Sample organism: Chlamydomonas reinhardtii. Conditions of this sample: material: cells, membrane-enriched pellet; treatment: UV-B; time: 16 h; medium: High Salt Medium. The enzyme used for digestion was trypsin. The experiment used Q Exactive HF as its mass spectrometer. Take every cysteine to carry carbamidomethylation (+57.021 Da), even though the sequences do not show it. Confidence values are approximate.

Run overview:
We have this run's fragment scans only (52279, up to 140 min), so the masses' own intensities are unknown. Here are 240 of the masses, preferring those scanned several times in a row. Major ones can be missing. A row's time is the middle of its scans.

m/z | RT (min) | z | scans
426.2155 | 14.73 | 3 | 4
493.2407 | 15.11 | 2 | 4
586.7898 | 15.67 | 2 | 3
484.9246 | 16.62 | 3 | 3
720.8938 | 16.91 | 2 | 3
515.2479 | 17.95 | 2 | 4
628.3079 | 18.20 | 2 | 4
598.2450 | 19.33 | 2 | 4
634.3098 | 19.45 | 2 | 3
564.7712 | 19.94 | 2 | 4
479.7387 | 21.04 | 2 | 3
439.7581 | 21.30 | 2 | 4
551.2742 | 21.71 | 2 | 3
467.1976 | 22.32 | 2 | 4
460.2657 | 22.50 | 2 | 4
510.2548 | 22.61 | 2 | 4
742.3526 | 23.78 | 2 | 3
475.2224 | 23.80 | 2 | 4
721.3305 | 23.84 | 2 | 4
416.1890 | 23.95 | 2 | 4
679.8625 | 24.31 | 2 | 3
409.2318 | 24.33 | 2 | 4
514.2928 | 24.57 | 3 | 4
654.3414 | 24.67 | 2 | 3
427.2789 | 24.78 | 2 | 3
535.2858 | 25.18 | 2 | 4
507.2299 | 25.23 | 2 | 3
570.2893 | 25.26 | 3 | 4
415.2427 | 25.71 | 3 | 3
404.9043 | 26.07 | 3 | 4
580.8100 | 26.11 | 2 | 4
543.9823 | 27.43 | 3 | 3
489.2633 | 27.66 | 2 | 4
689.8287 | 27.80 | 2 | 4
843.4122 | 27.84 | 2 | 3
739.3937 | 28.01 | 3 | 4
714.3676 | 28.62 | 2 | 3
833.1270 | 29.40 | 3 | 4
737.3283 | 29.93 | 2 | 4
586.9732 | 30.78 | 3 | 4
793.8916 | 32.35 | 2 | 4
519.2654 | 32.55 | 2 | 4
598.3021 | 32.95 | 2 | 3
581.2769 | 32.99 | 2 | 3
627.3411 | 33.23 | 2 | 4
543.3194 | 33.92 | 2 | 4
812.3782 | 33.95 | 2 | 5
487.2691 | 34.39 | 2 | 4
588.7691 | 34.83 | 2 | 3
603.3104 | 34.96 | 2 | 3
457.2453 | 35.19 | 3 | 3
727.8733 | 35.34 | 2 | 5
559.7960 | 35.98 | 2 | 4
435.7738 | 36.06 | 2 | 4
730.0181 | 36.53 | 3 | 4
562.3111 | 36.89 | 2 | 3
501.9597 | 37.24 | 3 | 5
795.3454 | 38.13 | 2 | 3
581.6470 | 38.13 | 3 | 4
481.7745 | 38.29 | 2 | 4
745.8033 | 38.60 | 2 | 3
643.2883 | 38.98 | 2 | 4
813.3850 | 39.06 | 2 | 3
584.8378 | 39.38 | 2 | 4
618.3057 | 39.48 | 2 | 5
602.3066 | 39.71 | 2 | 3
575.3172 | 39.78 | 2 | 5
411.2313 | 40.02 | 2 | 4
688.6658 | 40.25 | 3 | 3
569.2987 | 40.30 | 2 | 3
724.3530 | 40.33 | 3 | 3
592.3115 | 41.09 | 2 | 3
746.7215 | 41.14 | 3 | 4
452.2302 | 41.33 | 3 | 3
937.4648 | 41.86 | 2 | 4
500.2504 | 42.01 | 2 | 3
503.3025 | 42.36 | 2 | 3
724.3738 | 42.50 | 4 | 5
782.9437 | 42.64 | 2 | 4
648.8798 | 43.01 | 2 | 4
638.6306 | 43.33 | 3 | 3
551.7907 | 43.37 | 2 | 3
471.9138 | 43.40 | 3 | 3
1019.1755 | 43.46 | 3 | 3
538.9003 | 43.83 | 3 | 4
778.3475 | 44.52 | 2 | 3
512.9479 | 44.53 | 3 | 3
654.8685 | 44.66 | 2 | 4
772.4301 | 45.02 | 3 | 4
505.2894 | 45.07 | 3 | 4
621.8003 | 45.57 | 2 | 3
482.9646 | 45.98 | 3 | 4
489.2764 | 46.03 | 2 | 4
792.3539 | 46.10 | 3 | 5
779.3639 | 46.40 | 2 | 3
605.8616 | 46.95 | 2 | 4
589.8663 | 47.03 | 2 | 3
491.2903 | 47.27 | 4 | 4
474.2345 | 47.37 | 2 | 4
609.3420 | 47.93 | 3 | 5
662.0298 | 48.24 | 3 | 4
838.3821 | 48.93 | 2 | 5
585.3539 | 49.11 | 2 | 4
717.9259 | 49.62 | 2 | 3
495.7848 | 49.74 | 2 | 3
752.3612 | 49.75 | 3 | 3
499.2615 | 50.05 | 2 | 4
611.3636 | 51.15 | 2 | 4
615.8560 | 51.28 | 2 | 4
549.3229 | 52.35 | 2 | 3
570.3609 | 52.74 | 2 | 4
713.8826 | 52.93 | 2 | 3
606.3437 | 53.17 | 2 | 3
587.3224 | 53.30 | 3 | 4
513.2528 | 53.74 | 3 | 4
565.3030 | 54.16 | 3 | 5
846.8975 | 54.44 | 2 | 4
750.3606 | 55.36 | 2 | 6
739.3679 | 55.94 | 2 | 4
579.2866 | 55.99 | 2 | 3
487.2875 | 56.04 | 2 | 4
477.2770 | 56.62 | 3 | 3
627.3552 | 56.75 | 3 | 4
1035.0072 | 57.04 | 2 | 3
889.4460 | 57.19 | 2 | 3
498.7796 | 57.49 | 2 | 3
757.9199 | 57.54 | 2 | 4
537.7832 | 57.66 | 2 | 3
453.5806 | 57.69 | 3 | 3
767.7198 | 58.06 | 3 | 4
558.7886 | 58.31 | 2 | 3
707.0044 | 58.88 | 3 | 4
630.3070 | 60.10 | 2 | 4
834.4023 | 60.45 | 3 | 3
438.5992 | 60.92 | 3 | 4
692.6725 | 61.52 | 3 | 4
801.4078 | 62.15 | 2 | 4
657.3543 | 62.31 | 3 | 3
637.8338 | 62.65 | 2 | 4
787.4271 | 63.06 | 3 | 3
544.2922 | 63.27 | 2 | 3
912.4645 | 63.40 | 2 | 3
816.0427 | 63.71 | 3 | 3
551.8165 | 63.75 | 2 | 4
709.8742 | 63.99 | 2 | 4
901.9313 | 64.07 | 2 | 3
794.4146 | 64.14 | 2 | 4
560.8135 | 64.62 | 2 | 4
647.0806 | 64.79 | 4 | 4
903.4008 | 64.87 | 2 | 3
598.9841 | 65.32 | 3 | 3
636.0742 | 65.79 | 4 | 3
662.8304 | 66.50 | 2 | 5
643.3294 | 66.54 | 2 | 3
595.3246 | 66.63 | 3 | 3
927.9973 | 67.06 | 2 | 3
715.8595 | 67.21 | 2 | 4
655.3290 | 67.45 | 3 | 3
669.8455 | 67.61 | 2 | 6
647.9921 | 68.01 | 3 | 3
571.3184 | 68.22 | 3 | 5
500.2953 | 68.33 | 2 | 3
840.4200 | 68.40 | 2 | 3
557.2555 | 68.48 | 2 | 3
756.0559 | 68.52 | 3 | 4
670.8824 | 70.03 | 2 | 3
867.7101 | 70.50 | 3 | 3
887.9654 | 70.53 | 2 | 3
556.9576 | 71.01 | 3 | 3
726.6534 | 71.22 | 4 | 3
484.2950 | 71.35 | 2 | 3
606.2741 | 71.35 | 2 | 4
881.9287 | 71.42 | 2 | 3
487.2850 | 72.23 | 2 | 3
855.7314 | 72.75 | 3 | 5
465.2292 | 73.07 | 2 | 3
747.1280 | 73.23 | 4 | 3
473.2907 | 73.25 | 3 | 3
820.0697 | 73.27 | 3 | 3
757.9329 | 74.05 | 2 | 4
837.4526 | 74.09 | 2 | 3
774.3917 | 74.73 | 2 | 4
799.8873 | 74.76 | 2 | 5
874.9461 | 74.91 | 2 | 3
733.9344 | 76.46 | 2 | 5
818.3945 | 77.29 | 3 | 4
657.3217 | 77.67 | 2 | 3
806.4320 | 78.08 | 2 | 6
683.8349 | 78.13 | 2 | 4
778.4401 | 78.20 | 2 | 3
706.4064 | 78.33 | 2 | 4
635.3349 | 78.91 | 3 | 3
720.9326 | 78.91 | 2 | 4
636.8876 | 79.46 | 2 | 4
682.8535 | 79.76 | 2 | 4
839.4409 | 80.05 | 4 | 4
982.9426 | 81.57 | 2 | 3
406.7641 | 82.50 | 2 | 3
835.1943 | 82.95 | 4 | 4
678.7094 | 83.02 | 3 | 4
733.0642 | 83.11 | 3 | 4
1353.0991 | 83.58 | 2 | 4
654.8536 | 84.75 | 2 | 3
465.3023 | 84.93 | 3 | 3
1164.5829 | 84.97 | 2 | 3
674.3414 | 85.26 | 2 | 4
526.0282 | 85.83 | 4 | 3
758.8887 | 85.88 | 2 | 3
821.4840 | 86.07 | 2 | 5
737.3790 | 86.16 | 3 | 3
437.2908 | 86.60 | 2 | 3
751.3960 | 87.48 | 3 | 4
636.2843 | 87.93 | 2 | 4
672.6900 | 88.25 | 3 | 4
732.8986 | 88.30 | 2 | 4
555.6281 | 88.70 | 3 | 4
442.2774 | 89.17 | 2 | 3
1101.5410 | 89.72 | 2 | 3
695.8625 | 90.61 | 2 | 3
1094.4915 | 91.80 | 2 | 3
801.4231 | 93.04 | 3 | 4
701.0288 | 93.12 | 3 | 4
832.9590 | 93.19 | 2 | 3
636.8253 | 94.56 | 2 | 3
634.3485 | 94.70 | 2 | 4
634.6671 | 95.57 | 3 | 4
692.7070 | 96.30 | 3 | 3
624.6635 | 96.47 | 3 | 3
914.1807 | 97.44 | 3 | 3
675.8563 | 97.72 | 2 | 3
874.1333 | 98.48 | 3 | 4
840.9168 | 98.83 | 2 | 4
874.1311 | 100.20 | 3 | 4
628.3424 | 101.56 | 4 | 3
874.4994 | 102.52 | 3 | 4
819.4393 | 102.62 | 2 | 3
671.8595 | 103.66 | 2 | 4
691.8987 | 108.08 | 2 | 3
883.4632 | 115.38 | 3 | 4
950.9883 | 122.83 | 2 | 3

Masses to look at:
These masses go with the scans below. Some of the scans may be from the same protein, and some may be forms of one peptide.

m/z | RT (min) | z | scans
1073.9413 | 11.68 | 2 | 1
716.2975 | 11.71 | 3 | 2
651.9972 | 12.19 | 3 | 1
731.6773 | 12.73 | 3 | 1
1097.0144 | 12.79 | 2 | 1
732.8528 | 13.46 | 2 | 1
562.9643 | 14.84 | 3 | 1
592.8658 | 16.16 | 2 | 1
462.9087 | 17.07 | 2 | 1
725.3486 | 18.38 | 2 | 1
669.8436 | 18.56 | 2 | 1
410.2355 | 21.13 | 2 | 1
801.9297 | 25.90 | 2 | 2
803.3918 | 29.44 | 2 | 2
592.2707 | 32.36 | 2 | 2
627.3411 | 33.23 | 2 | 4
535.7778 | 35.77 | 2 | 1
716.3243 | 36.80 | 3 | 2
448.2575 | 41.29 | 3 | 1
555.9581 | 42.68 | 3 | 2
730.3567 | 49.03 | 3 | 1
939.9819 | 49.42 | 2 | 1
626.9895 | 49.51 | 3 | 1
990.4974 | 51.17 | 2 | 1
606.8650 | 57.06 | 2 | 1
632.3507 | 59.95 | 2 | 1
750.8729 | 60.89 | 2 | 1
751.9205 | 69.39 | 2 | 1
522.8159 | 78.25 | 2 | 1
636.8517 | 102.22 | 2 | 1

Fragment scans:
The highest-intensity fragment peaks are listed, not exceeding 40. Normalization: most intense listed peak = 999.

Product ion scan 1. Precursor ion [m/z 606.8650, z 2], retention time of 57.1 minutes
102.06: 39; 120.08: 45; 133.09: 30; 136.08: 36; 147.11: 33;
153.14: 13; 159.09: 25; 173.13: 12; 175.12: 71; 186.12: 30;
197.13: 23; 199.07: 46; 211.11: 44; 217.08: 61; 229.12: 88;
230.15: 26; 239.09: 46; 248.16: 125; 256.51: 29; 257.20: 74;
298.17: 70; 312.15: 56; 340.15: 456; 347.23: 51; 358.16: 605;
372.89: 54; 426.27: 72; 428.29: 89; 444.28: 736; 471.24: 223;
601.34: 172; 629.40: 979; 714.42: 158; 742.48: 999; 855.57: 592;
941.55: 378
Matched peaks: y1 at 147.11; y2 at 248.16; y3 at 347.23; y4 at 444.28; y6 at 629.40; y7 at 742.48; y8 at 855.57; y8++ at 428.29; b2 at 229.12; b3 at 358.16; b4 at 471.24; y2-H2O at 230.15; y4-H2O at 426.27; b2-H2O at 211.11; b3-H2O at 340.15; int GK at 186.12; int PV at 197.13; int SE-H2O at 199.07; int SE at 217.08; int PVT at 298.17; E immonium at 102.06
Rank 1: [Formyl]-LSELLGKPVTK
Confidence: 0.90
Source protein: Phosphoglycerate kinase, chloroplastic (P41758)

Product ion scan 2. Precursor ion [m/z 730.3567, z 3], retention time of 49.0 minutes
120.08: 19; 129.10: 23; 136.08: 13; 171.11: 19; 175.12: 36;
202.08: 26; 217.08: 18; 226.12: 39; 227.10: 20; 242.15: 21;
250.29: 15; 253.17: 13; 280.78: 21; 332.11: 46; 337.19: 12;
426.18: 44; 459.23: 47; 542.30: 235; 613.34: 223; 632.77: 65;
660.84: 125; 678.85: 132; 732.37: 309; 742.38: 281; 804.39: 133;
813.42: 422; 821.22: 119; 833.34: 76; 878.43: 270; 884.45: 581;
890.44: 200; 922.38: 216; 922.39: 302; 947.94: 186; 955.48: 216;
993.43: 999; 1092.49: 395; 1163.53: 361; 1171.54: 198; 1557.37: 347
Matched peaks: y1 at 175.12; y6 at 542.30; y7 at 613.34; y8 at 742.38; y9 at 813.42; y10 at 884.45; y11 at 955.48; b8++ at 426.18; b9 at 922.39; b10 at 993.43; b11 at 1092.49; b12 at 1163.53; y21-H2O++ at 890.44; b8-H2O at 833.34; int AV at 171.11; int ES at 217.08; int PE at 227.10; int AAV at 242.15
Rank 1: [Formyl]-HPESEATAAAVAAAAAEAPAAGAR
Confidence: 0.55
Source protein: C2H2-type domain-containing protein (CHLRE_03g152150v5, A8J2L0), if the peptide is right

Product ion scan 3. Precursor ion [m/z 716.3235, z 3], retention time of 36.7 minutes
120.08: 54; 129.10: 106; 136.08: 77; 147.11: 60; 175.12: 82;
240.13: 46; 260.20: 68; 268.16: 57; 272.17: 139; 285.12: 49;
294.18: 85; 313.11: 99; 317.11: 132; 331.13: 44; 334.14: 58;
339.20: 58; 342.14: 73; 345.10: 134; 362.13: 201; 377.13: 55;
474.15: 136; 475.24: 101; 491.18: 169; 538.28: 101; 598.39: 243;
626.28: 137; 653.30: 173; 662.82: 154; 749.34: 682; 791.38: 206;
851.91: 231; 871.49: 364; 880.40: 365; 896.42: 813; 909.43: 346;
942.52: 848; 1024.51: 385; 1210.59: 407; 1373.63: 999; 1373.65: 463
Matched peaks: y1 at 147.11; y2 at 294.18; y6 at 749.34; y7 at 896.42; y8 at 1024.51; y10 at 1210.59; y11 at 1373.63; y14++ at 851.91; y15++ at 880.40; b4 at 331.13; b13++ at 626.28; y1-H2O at 129.10; b4-H2O at 313.11; F immonium at 120.08; Y immonium at 136.08
Rank 1: GN[Deamidated]GTGGESIYGEKFPDENFK
Confidence: 0.95
Source protein: Peptidyl-prolyl cis-trans isomerase (CHLRE_01g002300v5, A8JD64)

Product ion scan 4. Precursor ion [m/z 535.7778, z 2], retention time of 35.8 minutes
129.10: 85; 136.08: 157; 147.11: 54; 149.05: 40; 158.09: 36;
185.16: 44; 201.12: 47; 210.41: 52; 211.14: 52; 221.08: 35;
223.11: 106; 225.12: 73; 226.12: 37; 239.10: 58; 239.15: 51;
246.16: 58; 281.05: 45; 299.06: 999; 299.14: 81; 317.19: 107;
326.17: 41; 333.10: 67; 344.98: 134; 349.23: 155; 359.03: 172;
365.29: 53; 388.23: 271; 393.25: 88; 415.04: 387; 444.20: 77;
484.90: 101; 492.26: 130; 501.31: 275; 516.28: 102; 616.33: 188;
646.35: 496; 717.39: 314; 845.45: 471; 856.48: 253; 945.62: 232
Matched peaks: y2 at 246.16; y3 at 317.19; y4 at 388.23; y5 at 501.31; y7 at 717.39; b2 at 225.12; y1-NH3 at 158.09; a3 at 326.17
Rank 1: [Gln->pyro-Glu]-QLETDLAAAR
Confidence: 0.99
Source protein: G domain-containing protein (CHLRE_14g616600v5, A0A2K3CXP1)

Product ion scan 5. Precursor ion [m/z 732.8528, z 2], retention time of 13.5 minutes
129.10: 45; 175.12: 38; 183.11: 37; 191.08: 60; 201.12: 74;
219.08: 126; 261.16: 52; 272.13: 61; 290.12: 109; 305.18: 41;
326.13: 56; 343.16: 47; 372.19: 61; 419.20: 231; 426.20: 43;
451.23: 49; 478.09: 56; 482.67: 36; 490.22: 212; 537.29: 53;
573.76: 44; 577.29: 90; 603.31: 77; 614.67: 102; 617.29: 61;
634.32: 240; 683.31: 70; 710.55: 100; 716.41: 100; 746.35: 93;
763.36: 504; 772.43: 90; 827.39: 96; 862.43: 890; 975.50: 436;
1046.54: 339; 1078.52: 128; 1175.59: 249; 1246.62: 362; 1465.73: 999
Matched peaks: y3 at 305.18; y6 at 577.29; y7 at 634.32; y8 at 763.36; y9 at 862.43; y10 at 975.50; y11 at 1046.54; y12 at 1175.59; y13 at 1246.62; b2 at 219.08; b3 at 290.12; y1-H2O at 129.10; y7-NH3 at 617.29; a2 at 191.08
Rank 1: M[Oxidation]AAEAIVEGSANGTK
Confidence: 0.99
Source protein: Geranylgeranyl diphosphate reductase, chloroplastic (CHLRE_01g050950v5, A8HNE8)

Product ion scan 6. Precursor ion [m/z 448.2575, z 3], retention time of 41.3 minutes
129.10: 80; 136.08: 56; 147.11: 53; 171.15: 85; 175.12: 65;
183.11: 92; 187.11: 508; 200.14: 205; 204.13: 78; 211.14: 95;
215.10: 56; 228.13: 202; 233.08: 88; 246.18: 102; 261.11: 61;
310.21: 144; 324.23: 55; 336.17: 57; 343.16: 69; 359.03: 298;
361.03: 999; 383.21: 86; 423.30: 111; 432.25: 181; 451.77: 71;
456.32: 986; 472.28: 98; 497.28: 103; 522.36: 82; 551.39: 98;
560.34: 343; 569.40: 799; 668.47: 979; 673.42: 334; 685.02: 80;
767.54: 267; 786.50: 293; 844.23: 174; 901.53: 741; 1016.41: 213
Matched peaks: y1 at 147.11; y2 at 204.13; y4 at 432.25; y5 at 560.34; y6 at 673.42; y7 at 786.50; y8 at 901.53; b2 at 215.10; y1-H2O at 129.10; b9-NH3++ at 497.28; a2 at 187.11; int NLD at 343.16
Rank 1: DVNLDLIKVEGK
Confidence: 0.99
Source protein: T-complex protein 1 subunit epsilon (CHLRE_03g156750v5, A8J7J2)
Likely interfering peptide: GAVVLPLVK [z=2] - b3 at 228.13; y2 at 246.18; y4 at 456.32; y5 at 569.40; y6 at 668.47; y7 at 767.54

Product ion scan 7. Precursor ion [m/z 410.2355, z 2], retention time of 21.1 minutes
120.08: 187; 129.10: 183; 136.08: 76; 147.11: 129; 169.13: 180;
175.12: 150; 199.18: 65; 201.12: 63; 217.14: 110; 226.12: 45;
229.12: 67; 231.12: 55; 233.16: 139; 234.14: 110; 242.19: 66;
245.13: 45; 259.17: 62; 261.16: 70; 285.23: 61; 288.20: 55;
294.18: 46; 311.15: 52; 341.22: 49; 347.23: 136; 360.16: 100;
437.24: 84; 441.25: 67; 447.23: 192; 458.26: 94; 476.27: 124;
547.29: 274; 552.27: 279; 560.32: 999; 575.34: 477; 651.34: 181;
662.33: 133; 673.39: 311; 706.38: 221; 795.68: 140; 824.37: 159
Matched peaks: y1 at 147.11; y2 at 234.14; y3 at 347.23; y4 at 476.27; y5 at 575.34; y6 at 706.38; b2 at 245.13; y1-H2O at 129.10; y4-H2O at 458.26; a2 at 217.14; int MVE at 360.16
Rank 1: LMVELSK
Confidence: 0.95
Source protein: T-complex protein 1 subunit epsilon (CHLRE_03g156750v5, A8J7J2)

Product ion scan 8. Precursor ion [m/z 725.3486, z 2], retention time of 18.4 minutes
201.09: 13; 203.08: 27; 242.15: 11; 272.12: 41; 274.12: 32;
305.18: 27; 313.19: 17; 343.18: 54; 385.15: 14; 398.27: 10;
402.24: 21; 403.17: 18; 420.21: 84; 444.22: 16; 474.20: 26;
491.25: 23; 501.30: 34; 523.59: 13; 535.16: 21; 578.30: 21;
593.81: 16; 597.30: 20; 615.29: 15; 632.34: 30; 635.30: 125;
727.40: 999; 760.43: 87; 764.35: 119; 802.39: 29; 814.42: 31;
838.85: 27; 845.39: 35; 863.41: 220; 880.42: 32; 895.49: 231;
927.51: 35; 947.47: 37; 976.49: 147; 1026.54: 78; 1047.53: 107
Matched peaks: y3 at 305.18; y4 at 420.21; y5 at 491.25; y7 at 635.30; y8 at 764.35; y9 at 863.41; y10 at 976.49; y11 at 1047.53; b2 at 203.08; b3 at 274.12; b4 at 403.17; b5 at 474.20; y9-H2O at 845.39; b4-H2O at 385.15; int AAE at 272.12
Rank 1: MAAEAIVEGSAN[Deamidated]GTK
Confidence: 0.98
Source protein: Geranylgeranyl diphosphate reductase, chloroplastic (CHLRE_01g050950v5, A8HNE8)

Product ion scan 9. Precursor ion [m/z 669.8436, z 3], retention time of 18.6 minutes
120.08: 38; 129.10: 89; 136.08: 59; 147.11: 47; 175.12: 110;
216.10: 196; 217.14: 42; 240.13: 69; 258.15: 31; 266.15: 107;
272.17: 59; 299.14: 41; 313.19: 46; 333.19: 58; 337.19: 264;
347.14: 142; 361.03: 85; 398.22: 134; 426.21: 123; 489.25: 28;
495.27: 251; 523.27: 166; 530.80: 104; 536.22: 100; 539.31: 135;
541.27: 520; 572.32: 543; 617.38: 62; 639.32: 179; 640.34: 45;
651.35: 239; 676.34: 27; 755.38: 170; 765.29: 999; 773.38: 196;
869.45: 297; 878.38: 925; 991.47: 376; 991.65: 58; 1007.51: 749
Matched peaks: none made
Rank 1: no confident match

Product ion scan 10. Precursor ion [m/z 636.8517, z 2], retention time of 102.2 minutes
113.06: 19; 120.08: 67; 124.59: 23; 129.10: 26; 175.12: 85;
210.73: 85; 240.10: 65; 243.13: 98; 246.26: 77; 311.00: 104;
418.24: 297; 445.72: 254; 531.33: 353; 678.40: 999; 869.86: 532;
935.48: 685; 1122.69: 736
Matched peaks: y1 at 175.12; y4 at 418.24; y5 at 531.33; y6 at 678.40; int LE at 243.13; F immonium at 120.08
Rank 1: [Gln->pyro-Glu]-QLLEQFITAAR
Confidence: 0.99
Source protein: [phosphatase 2A protein]-leucine-carboxy methyltransferase (CHLRE_04g229350v5, A0A2K3DUV7)

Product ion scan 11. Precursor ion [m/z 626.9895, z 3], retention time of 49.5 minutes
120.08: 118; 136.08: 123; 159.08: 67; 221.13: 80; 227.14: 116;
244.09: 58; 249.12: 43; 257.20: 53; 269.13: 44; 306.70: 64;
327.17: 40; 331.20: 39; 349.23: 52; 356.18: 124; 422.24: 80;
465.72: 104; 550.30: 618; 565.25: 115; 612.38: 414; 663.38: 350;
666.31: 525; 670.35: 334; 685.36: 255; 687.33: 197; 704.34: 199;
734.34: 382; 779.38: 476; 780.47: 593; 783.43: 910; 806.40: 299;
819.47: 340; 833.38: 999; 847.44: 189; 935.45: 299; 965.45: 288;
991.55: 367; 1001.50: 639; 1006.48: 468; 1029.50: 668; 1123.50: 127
Matched peaks: y4 at 422.24; y6 at 550.30; y7 at 663.38; y9 at 819.47; y11 at 991.55; b3 at 244.09; F immonium at 120.08
Rank 1: ADGAAASATTAATGVLGAGFAK
Confidence: 0.90
Source protein: Uncharacterized protein (CHLRE_03g145647v5, A0A2K3DVC5)

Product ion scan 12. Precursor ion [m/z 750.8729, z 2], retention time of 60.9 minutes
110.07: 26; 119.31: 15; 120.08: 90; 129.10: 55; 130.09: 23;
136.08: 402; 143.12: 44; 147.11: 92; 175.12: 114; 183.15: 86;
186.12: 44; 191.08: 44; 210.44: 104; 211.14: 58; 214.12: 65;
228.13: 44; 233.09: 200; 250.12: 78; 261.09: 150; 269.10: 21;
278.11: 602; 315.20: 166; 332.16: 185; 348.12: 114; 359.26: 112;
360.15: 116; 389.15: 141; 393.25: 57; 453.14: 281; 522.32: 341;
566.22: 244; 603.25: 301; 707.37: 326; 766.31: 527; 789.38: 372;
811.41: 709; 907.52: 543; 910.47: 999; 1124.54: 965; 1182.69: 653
Matched peaks: y1 at 147.11; y3 at 359.26; y4 at 522.32; y6 at 811.41; y7 at 910.47; b2 at 278.11; y1-H2O at 129.10; y1-NH3 at 130.09; b2-NH3 at 261.09; b3-NH3 at 360.15; a2 at 250.12; int VCE at 389.15; int CEY at 453.14; Y immonium at 136.08
Rank 1: YNVDVVCEYLVK
Confidence: 0.99
Source protein: Elongation factor Tu, chloroplastic (CHLRE_02g098450v5, A8I232)

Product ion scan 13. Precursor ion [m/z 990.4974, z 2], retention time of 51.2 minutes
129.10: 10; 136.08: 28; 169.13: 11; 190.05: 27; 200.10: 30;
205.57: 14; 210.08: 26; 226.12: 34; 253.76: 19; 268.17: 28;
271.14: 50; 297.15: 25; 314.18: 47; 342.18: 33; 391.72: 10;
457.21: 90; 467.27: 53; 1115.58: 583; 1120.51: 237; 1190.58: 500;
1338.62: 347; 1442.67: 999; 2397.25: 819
Matched peaks: y13 at 1115.58; y16 at 1442.67; b3 at 200.10; b4 at 271.14; b5 at 342.18; y1-H2O at 129.10; a5 at 314.18; int APV at 268.17
Rank 1: GAAAAPVPDDPTAAAAMAAAAAK
Confidence: 0.60
Source protein: C2H2-type domain-containing protein (CHLRE_03g152150v5, A8J2L0), if the peptide is right

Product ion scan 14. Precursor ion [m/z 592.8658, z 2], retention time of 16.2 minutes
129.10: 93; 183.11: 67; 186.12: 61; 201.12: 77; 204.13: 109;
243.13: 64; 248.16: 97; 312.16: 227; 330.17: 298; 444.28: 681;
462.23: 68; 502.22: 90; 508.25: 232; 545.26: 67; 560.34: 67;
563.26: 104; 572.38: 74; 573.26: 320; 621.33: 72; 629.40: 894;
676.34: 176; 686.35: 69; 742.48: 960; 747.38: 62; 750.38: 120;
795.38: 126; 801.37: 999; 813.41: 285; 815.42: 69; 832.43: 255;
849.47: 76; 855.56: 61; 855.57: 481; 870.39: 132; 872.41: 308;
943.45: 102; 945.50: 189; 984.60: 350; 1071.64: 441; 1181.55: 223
Against scan 1, the neutral mass is about 28.00 Da lighter. Shared peaks include that scan's y2, y4, y6, y7 and y8. Shifted by that mass: that scan's b2 to 201.12, b3 to 330.17.
Matched peaks: y2 at 248.16; y4 at 444.28; y5 at 572.38; y6 at 629.40; y7 at 742.48; y8 at 855.56; y9 at 984.60; y10 at 1071.64; b2 at 201.12; b3 at 330.17; y1-H2O at 129.10; b2-H2O at 183.11; b3-H2O at 312.16; int GK at 186.12; int EL at 243.13
Rank 1: LSELLGKPVTK
Confidence: 0.99
Source protein: Phosphoglycerate kinase, chloroplastic (P41758)

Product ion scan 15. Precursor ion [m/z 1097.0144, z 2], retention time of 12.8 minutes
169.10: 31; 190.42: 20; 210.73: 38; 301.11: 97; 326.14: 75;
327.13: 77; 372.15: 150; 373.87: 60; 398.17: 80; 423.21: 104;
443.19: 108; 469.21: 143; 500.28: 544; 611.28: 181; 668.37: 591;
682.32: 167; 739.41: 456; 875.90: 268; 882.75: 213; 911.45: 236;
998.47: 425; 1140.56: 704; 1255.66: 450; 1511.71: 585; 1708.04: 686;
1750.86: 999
Matched peaks: y6 at 500.28; y8 at 668.37; y9 at 739.41; y11 at 911.45; y12 at 998.47; y14 at 1140.56; y19 at 1511.71; y22 at 1750.86; b4 at 301.11; b5 at 372.15; b6 at 443.19; b8 at 611.28; b9 at 682.32; int AP at 169.10
Rank 1: GGDAAAPAAGGDAAAASGDAPAPAGGAK
Confidence: 0.90
Source protein: C2H2-type domain-containing protein (CHLRE_03g152150v5, A8J2L0)

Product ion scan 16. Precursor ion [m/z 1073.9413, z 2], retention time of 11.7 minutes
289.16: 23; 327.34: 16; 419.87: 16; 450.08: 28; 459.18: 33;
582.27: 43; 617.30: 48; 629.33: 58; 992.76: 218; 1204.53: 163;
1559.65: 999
Matched peaks: y3 at 289.16; y7 at 617.30; y17 at 1559.65; b5 at 459.18
Rank 1: TANGDEPSGDAAEGEEGAAEGGR
Confidence: 0.60
Source protein: C2H2-type domain-containing protein (CHLRE_03g152150v5, A8J2L0), if the peptide is right

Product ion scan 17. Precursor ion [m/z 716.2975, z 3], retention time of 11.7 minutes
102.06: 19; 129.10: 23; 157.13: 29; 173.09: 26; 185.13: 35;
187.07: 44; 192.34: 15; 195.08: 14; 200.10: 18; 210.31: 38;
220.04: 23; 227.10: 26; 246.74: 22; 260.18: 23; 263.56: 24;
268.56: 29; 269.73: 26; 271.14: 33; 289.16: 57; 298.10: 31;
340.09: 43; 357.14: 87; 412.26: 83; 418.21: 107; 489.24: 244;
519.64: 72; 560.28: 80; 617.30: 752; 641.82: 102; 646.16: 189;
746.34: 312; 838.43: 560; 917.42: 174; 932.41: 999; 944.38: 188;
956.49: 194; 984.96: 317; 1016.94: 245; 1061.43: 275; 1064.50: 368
Matched peaks: y3 at 289.16; y4 at 418.21; y5 at 489.24; y6 at 560.28; y7 at 617.30; y8 at 746.34; y10 at 932.41; b2 at 173.09; int DA at 187.07; int GAA at 200.10; int EP at 227.10; int PSGD at 357.14; E immonium at 102.06
Rank 1: TANGDEPSGDAAEGEEGAAEGGR
Confidence: 0.90
Source protein: C2H2-type domain-containing protein (CHLRE_03g152150v5, A8J2L0)

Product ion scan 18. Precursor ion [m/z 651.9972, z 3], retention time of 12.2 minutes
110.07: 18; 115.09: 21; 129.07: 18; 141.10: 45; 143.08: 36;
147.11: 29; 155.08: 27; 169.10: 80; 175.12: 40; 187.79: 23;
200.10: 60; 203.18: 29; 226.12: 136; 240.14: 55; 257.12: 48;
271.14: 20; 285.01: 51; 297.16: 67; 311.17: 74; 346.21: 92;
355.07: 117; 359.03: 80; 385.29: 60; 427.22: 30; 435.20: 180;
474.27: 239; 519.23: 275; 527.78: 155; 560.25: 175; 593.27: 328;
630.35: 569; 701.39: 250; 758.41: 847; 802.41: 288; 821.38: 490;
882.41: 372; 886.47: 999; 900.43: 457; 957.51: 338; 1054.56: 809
Matched peaks: y1 at 147.11; y4 at 346.21; y6 at 474.27; y8 at 630.35; y9 at 701.39; y10 at 758.41; y12 at 886.47; y13 at 957.51; y14 at 1054.56; y14++ at 527.78; b2 at 143.08; b3 at 200.10; b4 at 271.14; b13 at 900.43; b13-H2O at 882.41; a2 at 115.09; int AG at 129.07; int AP-CO at 141.10; int AP at 169.10; int PAG at 226.12; int AAP at 240.14; int GAAG at 257.12; int APAG at 297.16; int AAAP at 311.17
Rank 1: AAGAAGSSGGAAAPAGAGAGVGAAGAK
Confidence: 0.90
Source protein: THO complex subunit 2 (CHLRE_12g507700v5, A0A2K3D2S9)

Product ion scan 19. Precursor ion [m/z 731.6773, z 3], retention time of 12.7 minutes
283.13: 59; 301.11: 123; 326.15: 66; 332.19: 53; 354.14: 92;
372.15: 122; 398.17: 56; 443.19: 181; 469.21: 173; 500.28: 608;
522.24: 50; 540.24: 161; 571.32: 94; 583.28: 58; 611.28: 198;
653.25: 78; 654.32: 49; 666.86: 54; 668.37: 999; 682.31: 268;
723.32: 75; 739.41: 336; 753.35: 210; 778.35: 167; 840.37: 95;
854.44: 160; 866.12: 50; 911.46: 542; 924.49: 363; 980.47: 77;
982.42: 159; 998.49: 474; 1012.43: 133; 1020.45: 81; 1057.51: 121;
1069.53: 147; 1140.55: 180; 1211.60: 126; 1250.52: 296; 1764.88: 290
The same neutral mass as scan 15, in a different charge state and at about the same time. The peaks in common include scan 15's b6, b8, b9, y6, y8, y9, y11 and y12.
Matched peaks: y4 at 332.19; y6 at 500.28; y7 at 571.32; y8 at 668.37; y9 at 739.41; y10 at 854.44; y11 at 911.46; y12 at 998.49; y13 at 1069.53; y15 at 1211.60; b4 at 301.11; b5 at 372.15; b6 at 443.19; b7 at 540.24; b8 at 611.28; b9 at 682.31; b13 at 982.42; y12-H2O at 980.47; b5-H2O at 354.14; b11-H2O at 778.35; a8 at 583.28; a9 at 654.32; int PAAGGD at 469.21
Rank 1: GGDAAAPAAGGDAAAASGDAPAPAGGAK
Confidence: 0.99
Source protein: C2H2-type domain-containing protein (CHLRE_03g152150v5, A8J2L0)

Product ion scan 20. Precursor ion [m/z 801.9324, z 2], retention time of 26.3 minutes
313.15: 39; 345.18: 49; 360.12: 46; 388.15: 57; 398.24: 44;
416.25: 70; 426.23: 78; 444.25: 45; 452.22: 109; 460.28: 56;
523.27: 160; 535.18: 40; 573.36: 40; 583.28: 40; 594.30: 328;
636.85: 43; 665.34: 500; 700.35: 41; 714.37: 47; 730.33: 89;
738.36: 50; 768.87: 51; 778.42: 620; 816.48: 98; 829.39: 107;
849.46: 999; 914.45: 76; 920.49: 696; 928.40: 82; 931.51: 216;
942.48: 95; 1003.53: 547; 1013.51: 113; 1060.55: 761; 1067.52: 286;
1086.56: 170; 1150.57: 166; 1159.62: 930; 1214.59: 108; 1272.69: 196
Matched peaks: y4 at 460.28; y5 at 573.36; y7 at 816.48; y8 at 931.51; y9 at 1060.55; y10 at 1159.62; y11 at 1272.69; y11++ at 636.85; b5 at 444.25; b4-H2O at 313.15; b5-H2O at 426.23; a5 at 416.25; int GSSL at 345.18
Rank 1: VGSSLVEDDKIELAK
Confidence: 0.99
Source protein: Phosphoglycerate kinase, chloroplastic (P41758)
Likely interfering peptide: SDNAM[Oxidation]M[Oxidation]AALAAAGYGR [z=2] - b4 at 388.15; y4 at 452.22; b5 at 535.18; y6 at 594.30; y7 at 665.34; y8 at 778.42; y9 at 849.46; y10 at 920.49; y11 at 1067.52

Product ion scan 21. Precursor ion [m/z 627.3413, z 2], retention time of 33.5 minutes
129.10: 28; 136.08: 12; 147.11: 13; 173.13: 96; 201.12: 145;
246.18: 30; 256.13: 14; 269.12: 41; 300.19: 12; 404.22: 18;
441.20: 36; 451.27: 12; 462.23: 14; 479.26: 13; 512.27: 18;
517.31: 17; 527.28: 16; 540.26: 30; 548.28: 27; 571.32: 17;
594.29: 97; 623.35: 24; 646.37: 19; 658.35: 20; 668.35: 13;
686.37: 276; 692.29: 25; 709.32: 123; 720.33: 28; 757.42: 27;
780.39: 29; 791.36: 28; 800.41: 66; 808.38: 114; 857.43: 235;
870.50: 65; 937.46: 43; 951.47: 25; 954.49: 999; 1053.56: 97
Matched peaks: y1 at 147.11; y2 at 246.18; y6 at 686.37; y7 at 800.41; y8 at 857.43; y9 at 954.49; y10 at 1053.56; y10++ at 527.28; b2 at 201.12; b3 at 300.19; y1-H2O at 129.10; y9-NH3 at 937.46; a2 at 173.13; int PGN at 269.12; int PLDD at 441.20; int PGNPL at 479.26; int PLDDV at 540.26; int PGNPLD at 594.29
Rank 1: TVVPGNPLDDVK
Confidence: 0.99
Source protein: Geranylgeranyl diphosphate reductase, chloroplastic (CHLRE_01g050950v5, A8HNE8)

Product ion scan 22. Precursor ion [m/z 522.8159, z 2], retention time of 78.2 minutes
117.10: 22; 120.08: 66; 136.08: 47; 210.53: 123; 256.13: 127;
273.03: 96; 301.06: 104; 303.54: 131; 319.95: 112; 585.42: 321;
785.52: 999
Matched peaks: y5 at 585.42; y7 at 785.52
Rank 1: VCSLLALLR
Confidence: 0.90
Source protein: RING-type E3 ubiquitin transferase (CHLRE_09g389450v5, A0A2K3DDL6)

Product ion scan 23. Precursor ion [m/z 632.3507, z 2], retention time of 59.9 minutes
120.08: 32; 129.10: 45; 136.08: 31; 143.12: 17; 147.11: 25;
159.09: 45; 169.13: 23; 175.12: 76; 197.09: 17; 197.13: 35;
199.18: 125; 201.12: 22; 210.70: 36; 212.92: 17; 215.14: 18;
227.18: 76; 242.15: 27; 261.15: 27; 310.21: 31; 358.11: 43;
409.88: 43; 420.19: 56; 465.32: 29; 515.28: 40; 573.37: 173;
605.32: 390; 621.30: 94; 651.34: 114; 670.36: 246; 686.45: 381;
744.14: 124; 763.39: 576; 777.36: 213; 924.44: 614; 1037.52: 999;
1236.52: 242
Matched peaks: y1 at 175.12; y5 at 605.32; y7 at 777.36; y8 at 924.44; y9 at 1037.52; b2 at 227.18; a2 at 199.18; int LT-H2O at 197.13; int SL at 201.12; int LT at 215.14; F immonium at 120.08
Rank 1: IILFGDSLTER
Confidence: 0.99
Source protein: SGNH hydrolase-type esterase domain-containing protein (CHLRE_09g399073v5, A0A2K3DCZ8)

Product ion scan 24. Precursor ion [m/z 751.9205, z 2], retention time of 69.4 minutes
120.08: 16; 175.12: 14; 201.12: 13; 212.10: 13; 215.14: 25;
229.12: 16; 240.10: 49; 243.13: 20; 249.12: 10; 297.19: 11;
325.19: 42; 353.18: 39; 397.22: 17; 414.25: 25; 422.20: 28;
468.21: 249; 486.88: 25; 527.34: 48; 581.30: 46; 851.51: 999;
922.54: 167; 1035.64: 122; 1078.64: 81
Matched peaks: y1 at 175.12; y4 at 414.25; y5 at 527.34; y9 at 851.51; y10 at 922.54; y11 at 1035.64; b2 at 240.10; b3 at 353.18; b4 at 468.21; b5 at 581.30; y4-NH3 at 397.22; a2 at 212.10; a3 at 325.19; int LD-CO at 201.12; int LD at 229.12
Rank 1: [Gln->pyro-Glu]-QQLDLAPAGVLPAAR
Confidence: 0.99
Source protein: Uncharacterized protein (CHLRE_03g190281v5, A0A2K3DYD4)

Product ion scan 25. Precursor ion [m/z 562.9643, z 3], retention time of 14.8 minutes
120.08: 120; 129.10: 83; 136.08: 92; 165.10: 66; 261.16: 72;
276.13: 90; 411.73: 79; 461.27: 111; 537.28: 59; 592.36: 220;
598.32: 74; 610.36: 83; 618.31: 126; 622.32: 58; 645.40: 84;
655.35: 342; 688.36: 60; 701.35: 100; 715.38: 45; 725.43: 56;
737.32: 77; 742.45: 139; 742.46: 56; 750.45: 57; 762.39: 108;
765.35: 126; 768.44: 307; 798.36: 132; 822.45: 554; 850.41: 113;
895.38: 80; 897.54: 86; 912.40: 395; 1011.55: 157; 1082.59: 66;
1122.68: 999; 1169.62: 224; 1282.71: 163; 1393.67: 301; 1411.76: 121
Matched peaks: y5 at 461.27; y6 at 598.32; y7 at 655.35; y8 at 768.44; y10 at 1011.55; y11 at 1082.59; y12 at 1169.62; y13 at 1282.71; y14 at 1411.76; b2 at 276.13; y1-H2O at 129.10; b15-NH3++ at 762.39; F immonium at 120.08
Rank 1: FQELSADKLGHAGSVK
Confidence: 0.99
Source protein: T-complex protein 1 subunit epsilon (CHLRE_03g156750v5, A8J7J2)

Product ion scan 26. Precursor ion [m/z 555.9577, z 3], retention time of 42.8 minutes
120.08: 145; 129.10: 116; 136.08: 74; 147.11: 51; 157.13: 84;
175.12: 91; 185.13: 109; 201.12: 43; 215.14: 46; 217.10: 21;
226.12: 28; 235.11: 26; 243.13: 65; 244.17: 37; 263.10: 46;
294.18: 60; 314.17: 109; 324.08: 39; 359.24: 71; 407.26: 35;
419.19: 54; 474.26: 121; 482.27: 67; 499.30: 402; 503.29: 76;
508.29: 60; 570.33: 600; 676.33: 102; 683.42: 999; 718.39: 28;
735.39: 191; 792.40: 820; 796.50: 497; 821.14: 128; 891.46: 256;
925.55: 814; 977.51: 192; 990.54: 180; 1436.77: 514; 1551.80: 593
Matched peaks: y1 at 175.12; y3 at 359.24; y4 at 474.26; y7 at 735.39; y8 at 792.40; y9 at 891.46; y10 at 990.54; b4 at 419.19; b6 at 676.33; F immonium at 120.08
Rank 1: AAFEKEVVGGGFDALR
Confidence: 0.99
Source protein: G domain-containing protein (CHLRE_14g616600v5, A0A2K3CXP1)
Likely interfering peptide: ALELLAPQVR [z=2] - b2 at 185.13; b3 at 314.17; y4 at 499.30; y5 at 570.33; y6 at 683.42; y7 at 796.50; y8 at 925.55

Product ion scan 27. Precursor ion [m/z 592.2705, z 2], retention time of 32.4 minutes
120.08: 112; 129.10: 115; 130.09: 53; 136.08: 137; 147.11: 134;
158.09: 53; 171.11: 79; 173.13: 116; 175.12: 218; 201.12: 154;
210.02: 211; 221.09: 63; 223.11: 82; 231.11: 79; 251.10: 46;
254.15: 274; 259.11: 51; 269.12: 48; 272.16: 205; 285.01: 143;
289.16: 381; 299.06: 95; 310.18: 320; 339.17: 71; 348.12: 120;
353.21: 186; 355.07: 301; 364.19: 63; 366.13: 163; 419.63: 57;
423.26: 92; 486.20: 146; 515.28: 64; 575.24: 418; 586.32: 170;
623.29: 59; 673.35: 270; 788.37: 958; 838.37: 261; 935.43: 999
Matched peaks: y1 at 147.11; y2 at 310.18; y3 at 423.26; y4 at 586.32; y5 at 673.35; y1-H2O at 129.10; y1-NH3 at 130.09; a2 at 221.09; int SY-CO at 223.11; int SY at 251.10; int DSY-H2O at 348.12; int SYL at 364.19; int DSY at 366.13; F immonium at 120.08; Y immonium at 136.08
Rank 1: M[Oxidation]TFDSYLYK
Confidence: 0.99
Source protein: Geranylgeranyl diphosphate reductase, chloroplastic (CHLRE_01g050950v5, A8HNE8)

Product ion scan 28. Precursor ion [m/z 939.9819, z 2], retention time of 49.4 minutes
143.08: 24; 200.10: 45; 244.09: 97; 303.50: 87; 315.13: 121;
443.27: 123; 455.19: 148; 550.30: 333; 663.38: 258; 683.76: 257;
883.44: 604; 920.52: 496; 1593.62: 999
The same neutral mass as scan 11, in a different charge state and at about the same time. Shared peaks include scan 11's b3, y6 and y7.
Matched peaks: y6 at 550.30; y7 at 663.38; y10 at 920.52; b3 at 244.09; b4 at 315.13; int GAA at 200.10
Rank 1: ADGAAASATTAATGVLGAGFAK
Confidence: 0.60
Source protein: Uncharacterized protein (CHLRE_03g145647v5, A0A2K3DVC5), if the peptide is right

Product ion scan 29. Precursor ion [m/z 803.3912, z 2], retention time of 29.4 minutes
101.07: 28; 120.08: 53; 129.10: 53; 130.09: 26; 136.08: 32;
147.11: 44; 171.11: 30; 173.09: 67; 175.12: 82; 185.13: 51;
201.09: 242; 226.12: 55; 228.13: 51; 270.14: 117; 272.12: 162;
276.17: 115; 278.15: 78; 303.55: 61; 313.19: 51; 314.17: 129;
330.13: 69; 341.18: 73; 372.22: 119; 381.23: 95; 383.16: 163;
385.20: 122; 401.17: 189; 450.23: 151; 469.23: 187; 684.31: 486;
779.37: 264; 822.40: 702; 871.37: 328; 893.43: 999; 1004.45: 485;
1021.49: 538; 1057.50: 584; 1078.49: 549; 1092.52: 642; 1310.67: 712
Matched peaks: y1 at 147.11; y2 at 278.15; y4 at 450.23; y8 at 822.40; y9 at 893.43; y10 at 1021.49; y11 at 1092.52; b2 at 201.09; b3 at 272.12; b4 at 401.17; y1-H2O at 129.10; y1-NH3 at 130.09; y10-NH3 at 1004.45; b4-H2O at 383.16; a2 at 173.09; int LA at 185.13; int LAQ at 313.19; int AEL at 314.17; int AELA at 385.20; Q immonium at 101.07
Rank 1: AEAELAQAEAATTAMK
Confidence: 0.99
Source protein: valine--tRNA ligase (CHLRE_12g537100v5, A0A2K3D577)

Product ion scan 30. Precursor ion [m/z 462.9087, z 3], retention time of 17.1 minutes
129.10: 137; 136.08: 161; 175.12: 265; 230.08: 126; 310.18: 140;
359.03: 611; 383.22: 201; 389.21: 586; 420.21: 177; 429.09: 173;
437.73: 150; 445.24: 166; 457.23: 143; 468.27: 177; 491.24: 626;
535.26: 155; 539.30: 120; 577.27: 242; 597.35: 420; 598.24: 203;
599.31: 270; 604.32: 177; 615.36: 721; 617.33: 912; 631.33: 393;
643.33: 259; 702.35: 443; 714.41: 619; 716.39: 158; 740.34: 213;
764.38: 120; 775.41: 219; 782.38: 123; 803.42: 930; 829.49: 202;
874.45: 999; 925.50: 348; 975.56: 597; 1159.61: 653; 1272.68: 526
Matched peaks: y1 at 175.12; y4 at 468.27; y5 at 631.33; y7 at 803.42; y8 at 874.45; y8++ at 437.73; y12 at 1272.68; b2 at 230.08; parent-NH3+++ at 457.23; Y immonium at 136.08
Rank 1: NDVALATAYHGVR
Confidence: 0.99
Source protein: Uncharacterized protein (CHLRE_03g190281v5, A0A2K3DYD4)

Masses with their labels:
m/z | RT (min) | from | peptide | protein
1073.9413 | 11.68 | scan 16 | TANGDEPSGDAAEGEEGAAEGGR (uncertain) | C2H2-type domain-containing protein (A8J2L0), if the peptide is right
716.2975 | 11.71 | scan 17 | TANGDEPSGDAAEGEEGAAEGGR | C2H2-type domain-containing protein (A8J2L0)
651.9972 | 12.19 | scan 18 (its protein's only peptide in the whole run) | AAGAAGSSGGAAAPAGAGAGVGAAGAK | THO complex subunit 2 (A0A2K3D2S9) (rests on one peptide)
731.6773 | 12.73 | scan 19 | GGDAAAPAAGGDAAAASGDAPAPAGGAK | C2H2-type domain-containing protein (A8J2L0)
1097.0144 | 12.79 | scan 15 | GGDAAAPAAGGDAAAASGDAPAPAGGAK | C2H2-type domain-containing protein (A8J2L0)
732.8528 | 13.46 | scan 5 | M[Oxidation]AAEAIVEGSANGTK | Geranylgeranyl diphosphate reductase, chloroplastic (A8HNE8)
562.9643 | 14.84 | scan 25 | FQELSADKLGHAGSVK | T-complex protein 1 subunit epsilon (A8J7J2)
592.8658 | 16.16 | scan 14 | LSELLGKPVTK | Phosphoglycerate kinase, chloroplastic (P41758)
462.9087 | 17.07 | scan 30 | NDVALATAYHGVR | Uncharacterized protein (A0A2K3DYD4)
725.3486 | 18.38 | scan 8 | MAAEAIVEGSAN[Deamidated]GTK | Geranylgeranyl diphosphate reductase, chloroplastic (A8HNE8)
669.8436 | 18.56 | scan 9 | unassigned | -
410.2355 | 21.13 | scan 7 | LMVELSK | T-complex protein 1 subunit epsilon (A8J7J2)
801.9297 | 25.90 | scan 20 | VGSSLVEDDKIELAK | Phosphoglycerate kinase, chloroplastic (P41758)
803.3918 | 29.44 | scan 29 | AEAELAQAEAATTAMK | valine--tRNA ligase (A0A2K3D577)
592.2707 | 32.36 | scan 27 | M[Oxidation]TFDSYLYK | Geranylgeranyl diphosphate reductase, chloroplastic (A8HNE8)
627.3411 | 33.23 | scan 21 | TVVPGNPLDDVK | Geranylgeranyl diphosphate reductase, chloroplastic (A8HNE8)
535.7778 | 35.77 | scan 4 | [Gln->pyro-Glu]-QLETDLAAAR | G domain-containing protein (A0A2K3CXP1)
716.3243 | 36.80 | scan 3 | GN[Deamidated]GTGGESIYGEKFPDENFK | Peptidyl-prolyl cis-trans isomerase (A8JD64)
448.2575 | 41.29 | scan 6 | DVNLDLIKVEGK | T-complex protein 1 subunit epsilon (A8J7J2)
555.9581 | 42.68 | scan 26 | AAFEKEVVGGGFDALR | G domain-containing protein (A0A2K3CXP1)
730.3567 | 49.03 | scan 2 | [Formyl]-HPESEATAAAVAAAAAEAPAAGAR (uncertain) | C2H2-type domain-containing protein (A8J2L0), if the peptide is right
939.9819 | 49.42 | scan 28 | ADGAAASATTAATGVLGAGFAK (uncertain) | Uncharacterized protein (A0A2K3DVC5), if the peptide is right
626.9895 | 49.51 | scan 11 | ADGAAASATTAATGVLGAGFAK | Uncharacterized protein (A0A2K3DVC5)
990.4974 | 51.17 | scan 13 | GAAAAPVPDDPTAAAAMAAAAAK (uncertain) | C2H2-type domain-containing protein (A8J2L0), if the peptide is right
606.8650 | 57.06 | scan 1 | [Formyl]-LSELLGKPVTK | Phosphoglycerate kinase, chloroplastic (P41758)
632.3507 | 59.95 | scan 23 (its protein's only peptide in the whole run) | IILFGDSLTER | SGNH hydrolase-type esterase domain-containing protein (A0A2K3DCZ8) (rests on one peptide)
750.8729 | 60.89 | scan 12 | YNVDVVCEYLVK | Elongation factor Tu, chloroplastic (A8I232)
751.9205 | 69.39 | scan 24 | [Gln->pyro-Glu]-QQLDLAPAGVLPAAR | Uncharacterized protein (A0A2K3DYD4)
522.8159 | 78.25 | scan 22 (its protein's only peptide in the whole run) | VCSLLALLR | RING-type E3 ubiquitin transferase (A0A2K3DDL6) (rests on one peptide)
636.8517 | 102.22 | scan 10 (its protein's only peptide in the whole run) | [Gln->pyro-Glu]-QLLEQFITAAR | [phosphatase 2A protein]-leucine-carboxy methyltransferase (A0A2K3DUV7) (rests on one peptide)

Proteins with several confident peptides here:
- Scans 1, 14 and 20: 2 peptides of Phosphoglycerate kinase, chloroplastic (P41758). These scans cover residues 144-154 and 298-312 of its 461 residues.
- Scans 4 and 26: 2 peptides of G domain-containing protein (CHLRE_14g616600v5, A0A2K3CXP1). These scans cover residues 708-717 and 789-804 of its 1049 residues.
- Scans 5, 8, 21 and 27: 3 peptides of Geranylgeranyl diphosphate reductase, chloroplastic (CHLRE_01g050950v5, A8HNE8). These scans cover residues 377-391 and 445-465 of its 504 residues.
- Scans 6, 7 and 25: 3 peptides of T-complex protein 1 subunit epsilon (CHLRE_03g156750v5, A8J7J2). These scans cover residues 86-92, 199-210 and 341-356 of its 536 residues.
- Scans 15, 17 and 19: 2 peptides of C2H2-type domain-containing protein (CHLRE_03g152150v5, A8J2L0). These scans cover residues 337-359 and 369-396 of its 413 residues. Scans 2, 13 and 16 may belong here too.
- Scans 24 and 30: 2 peptides of Uncharacterized protein (CHLRE_03g190281v5, A0A2K3DYD4). These scans cover residues 115-127 and 167-181 of its 194 residues.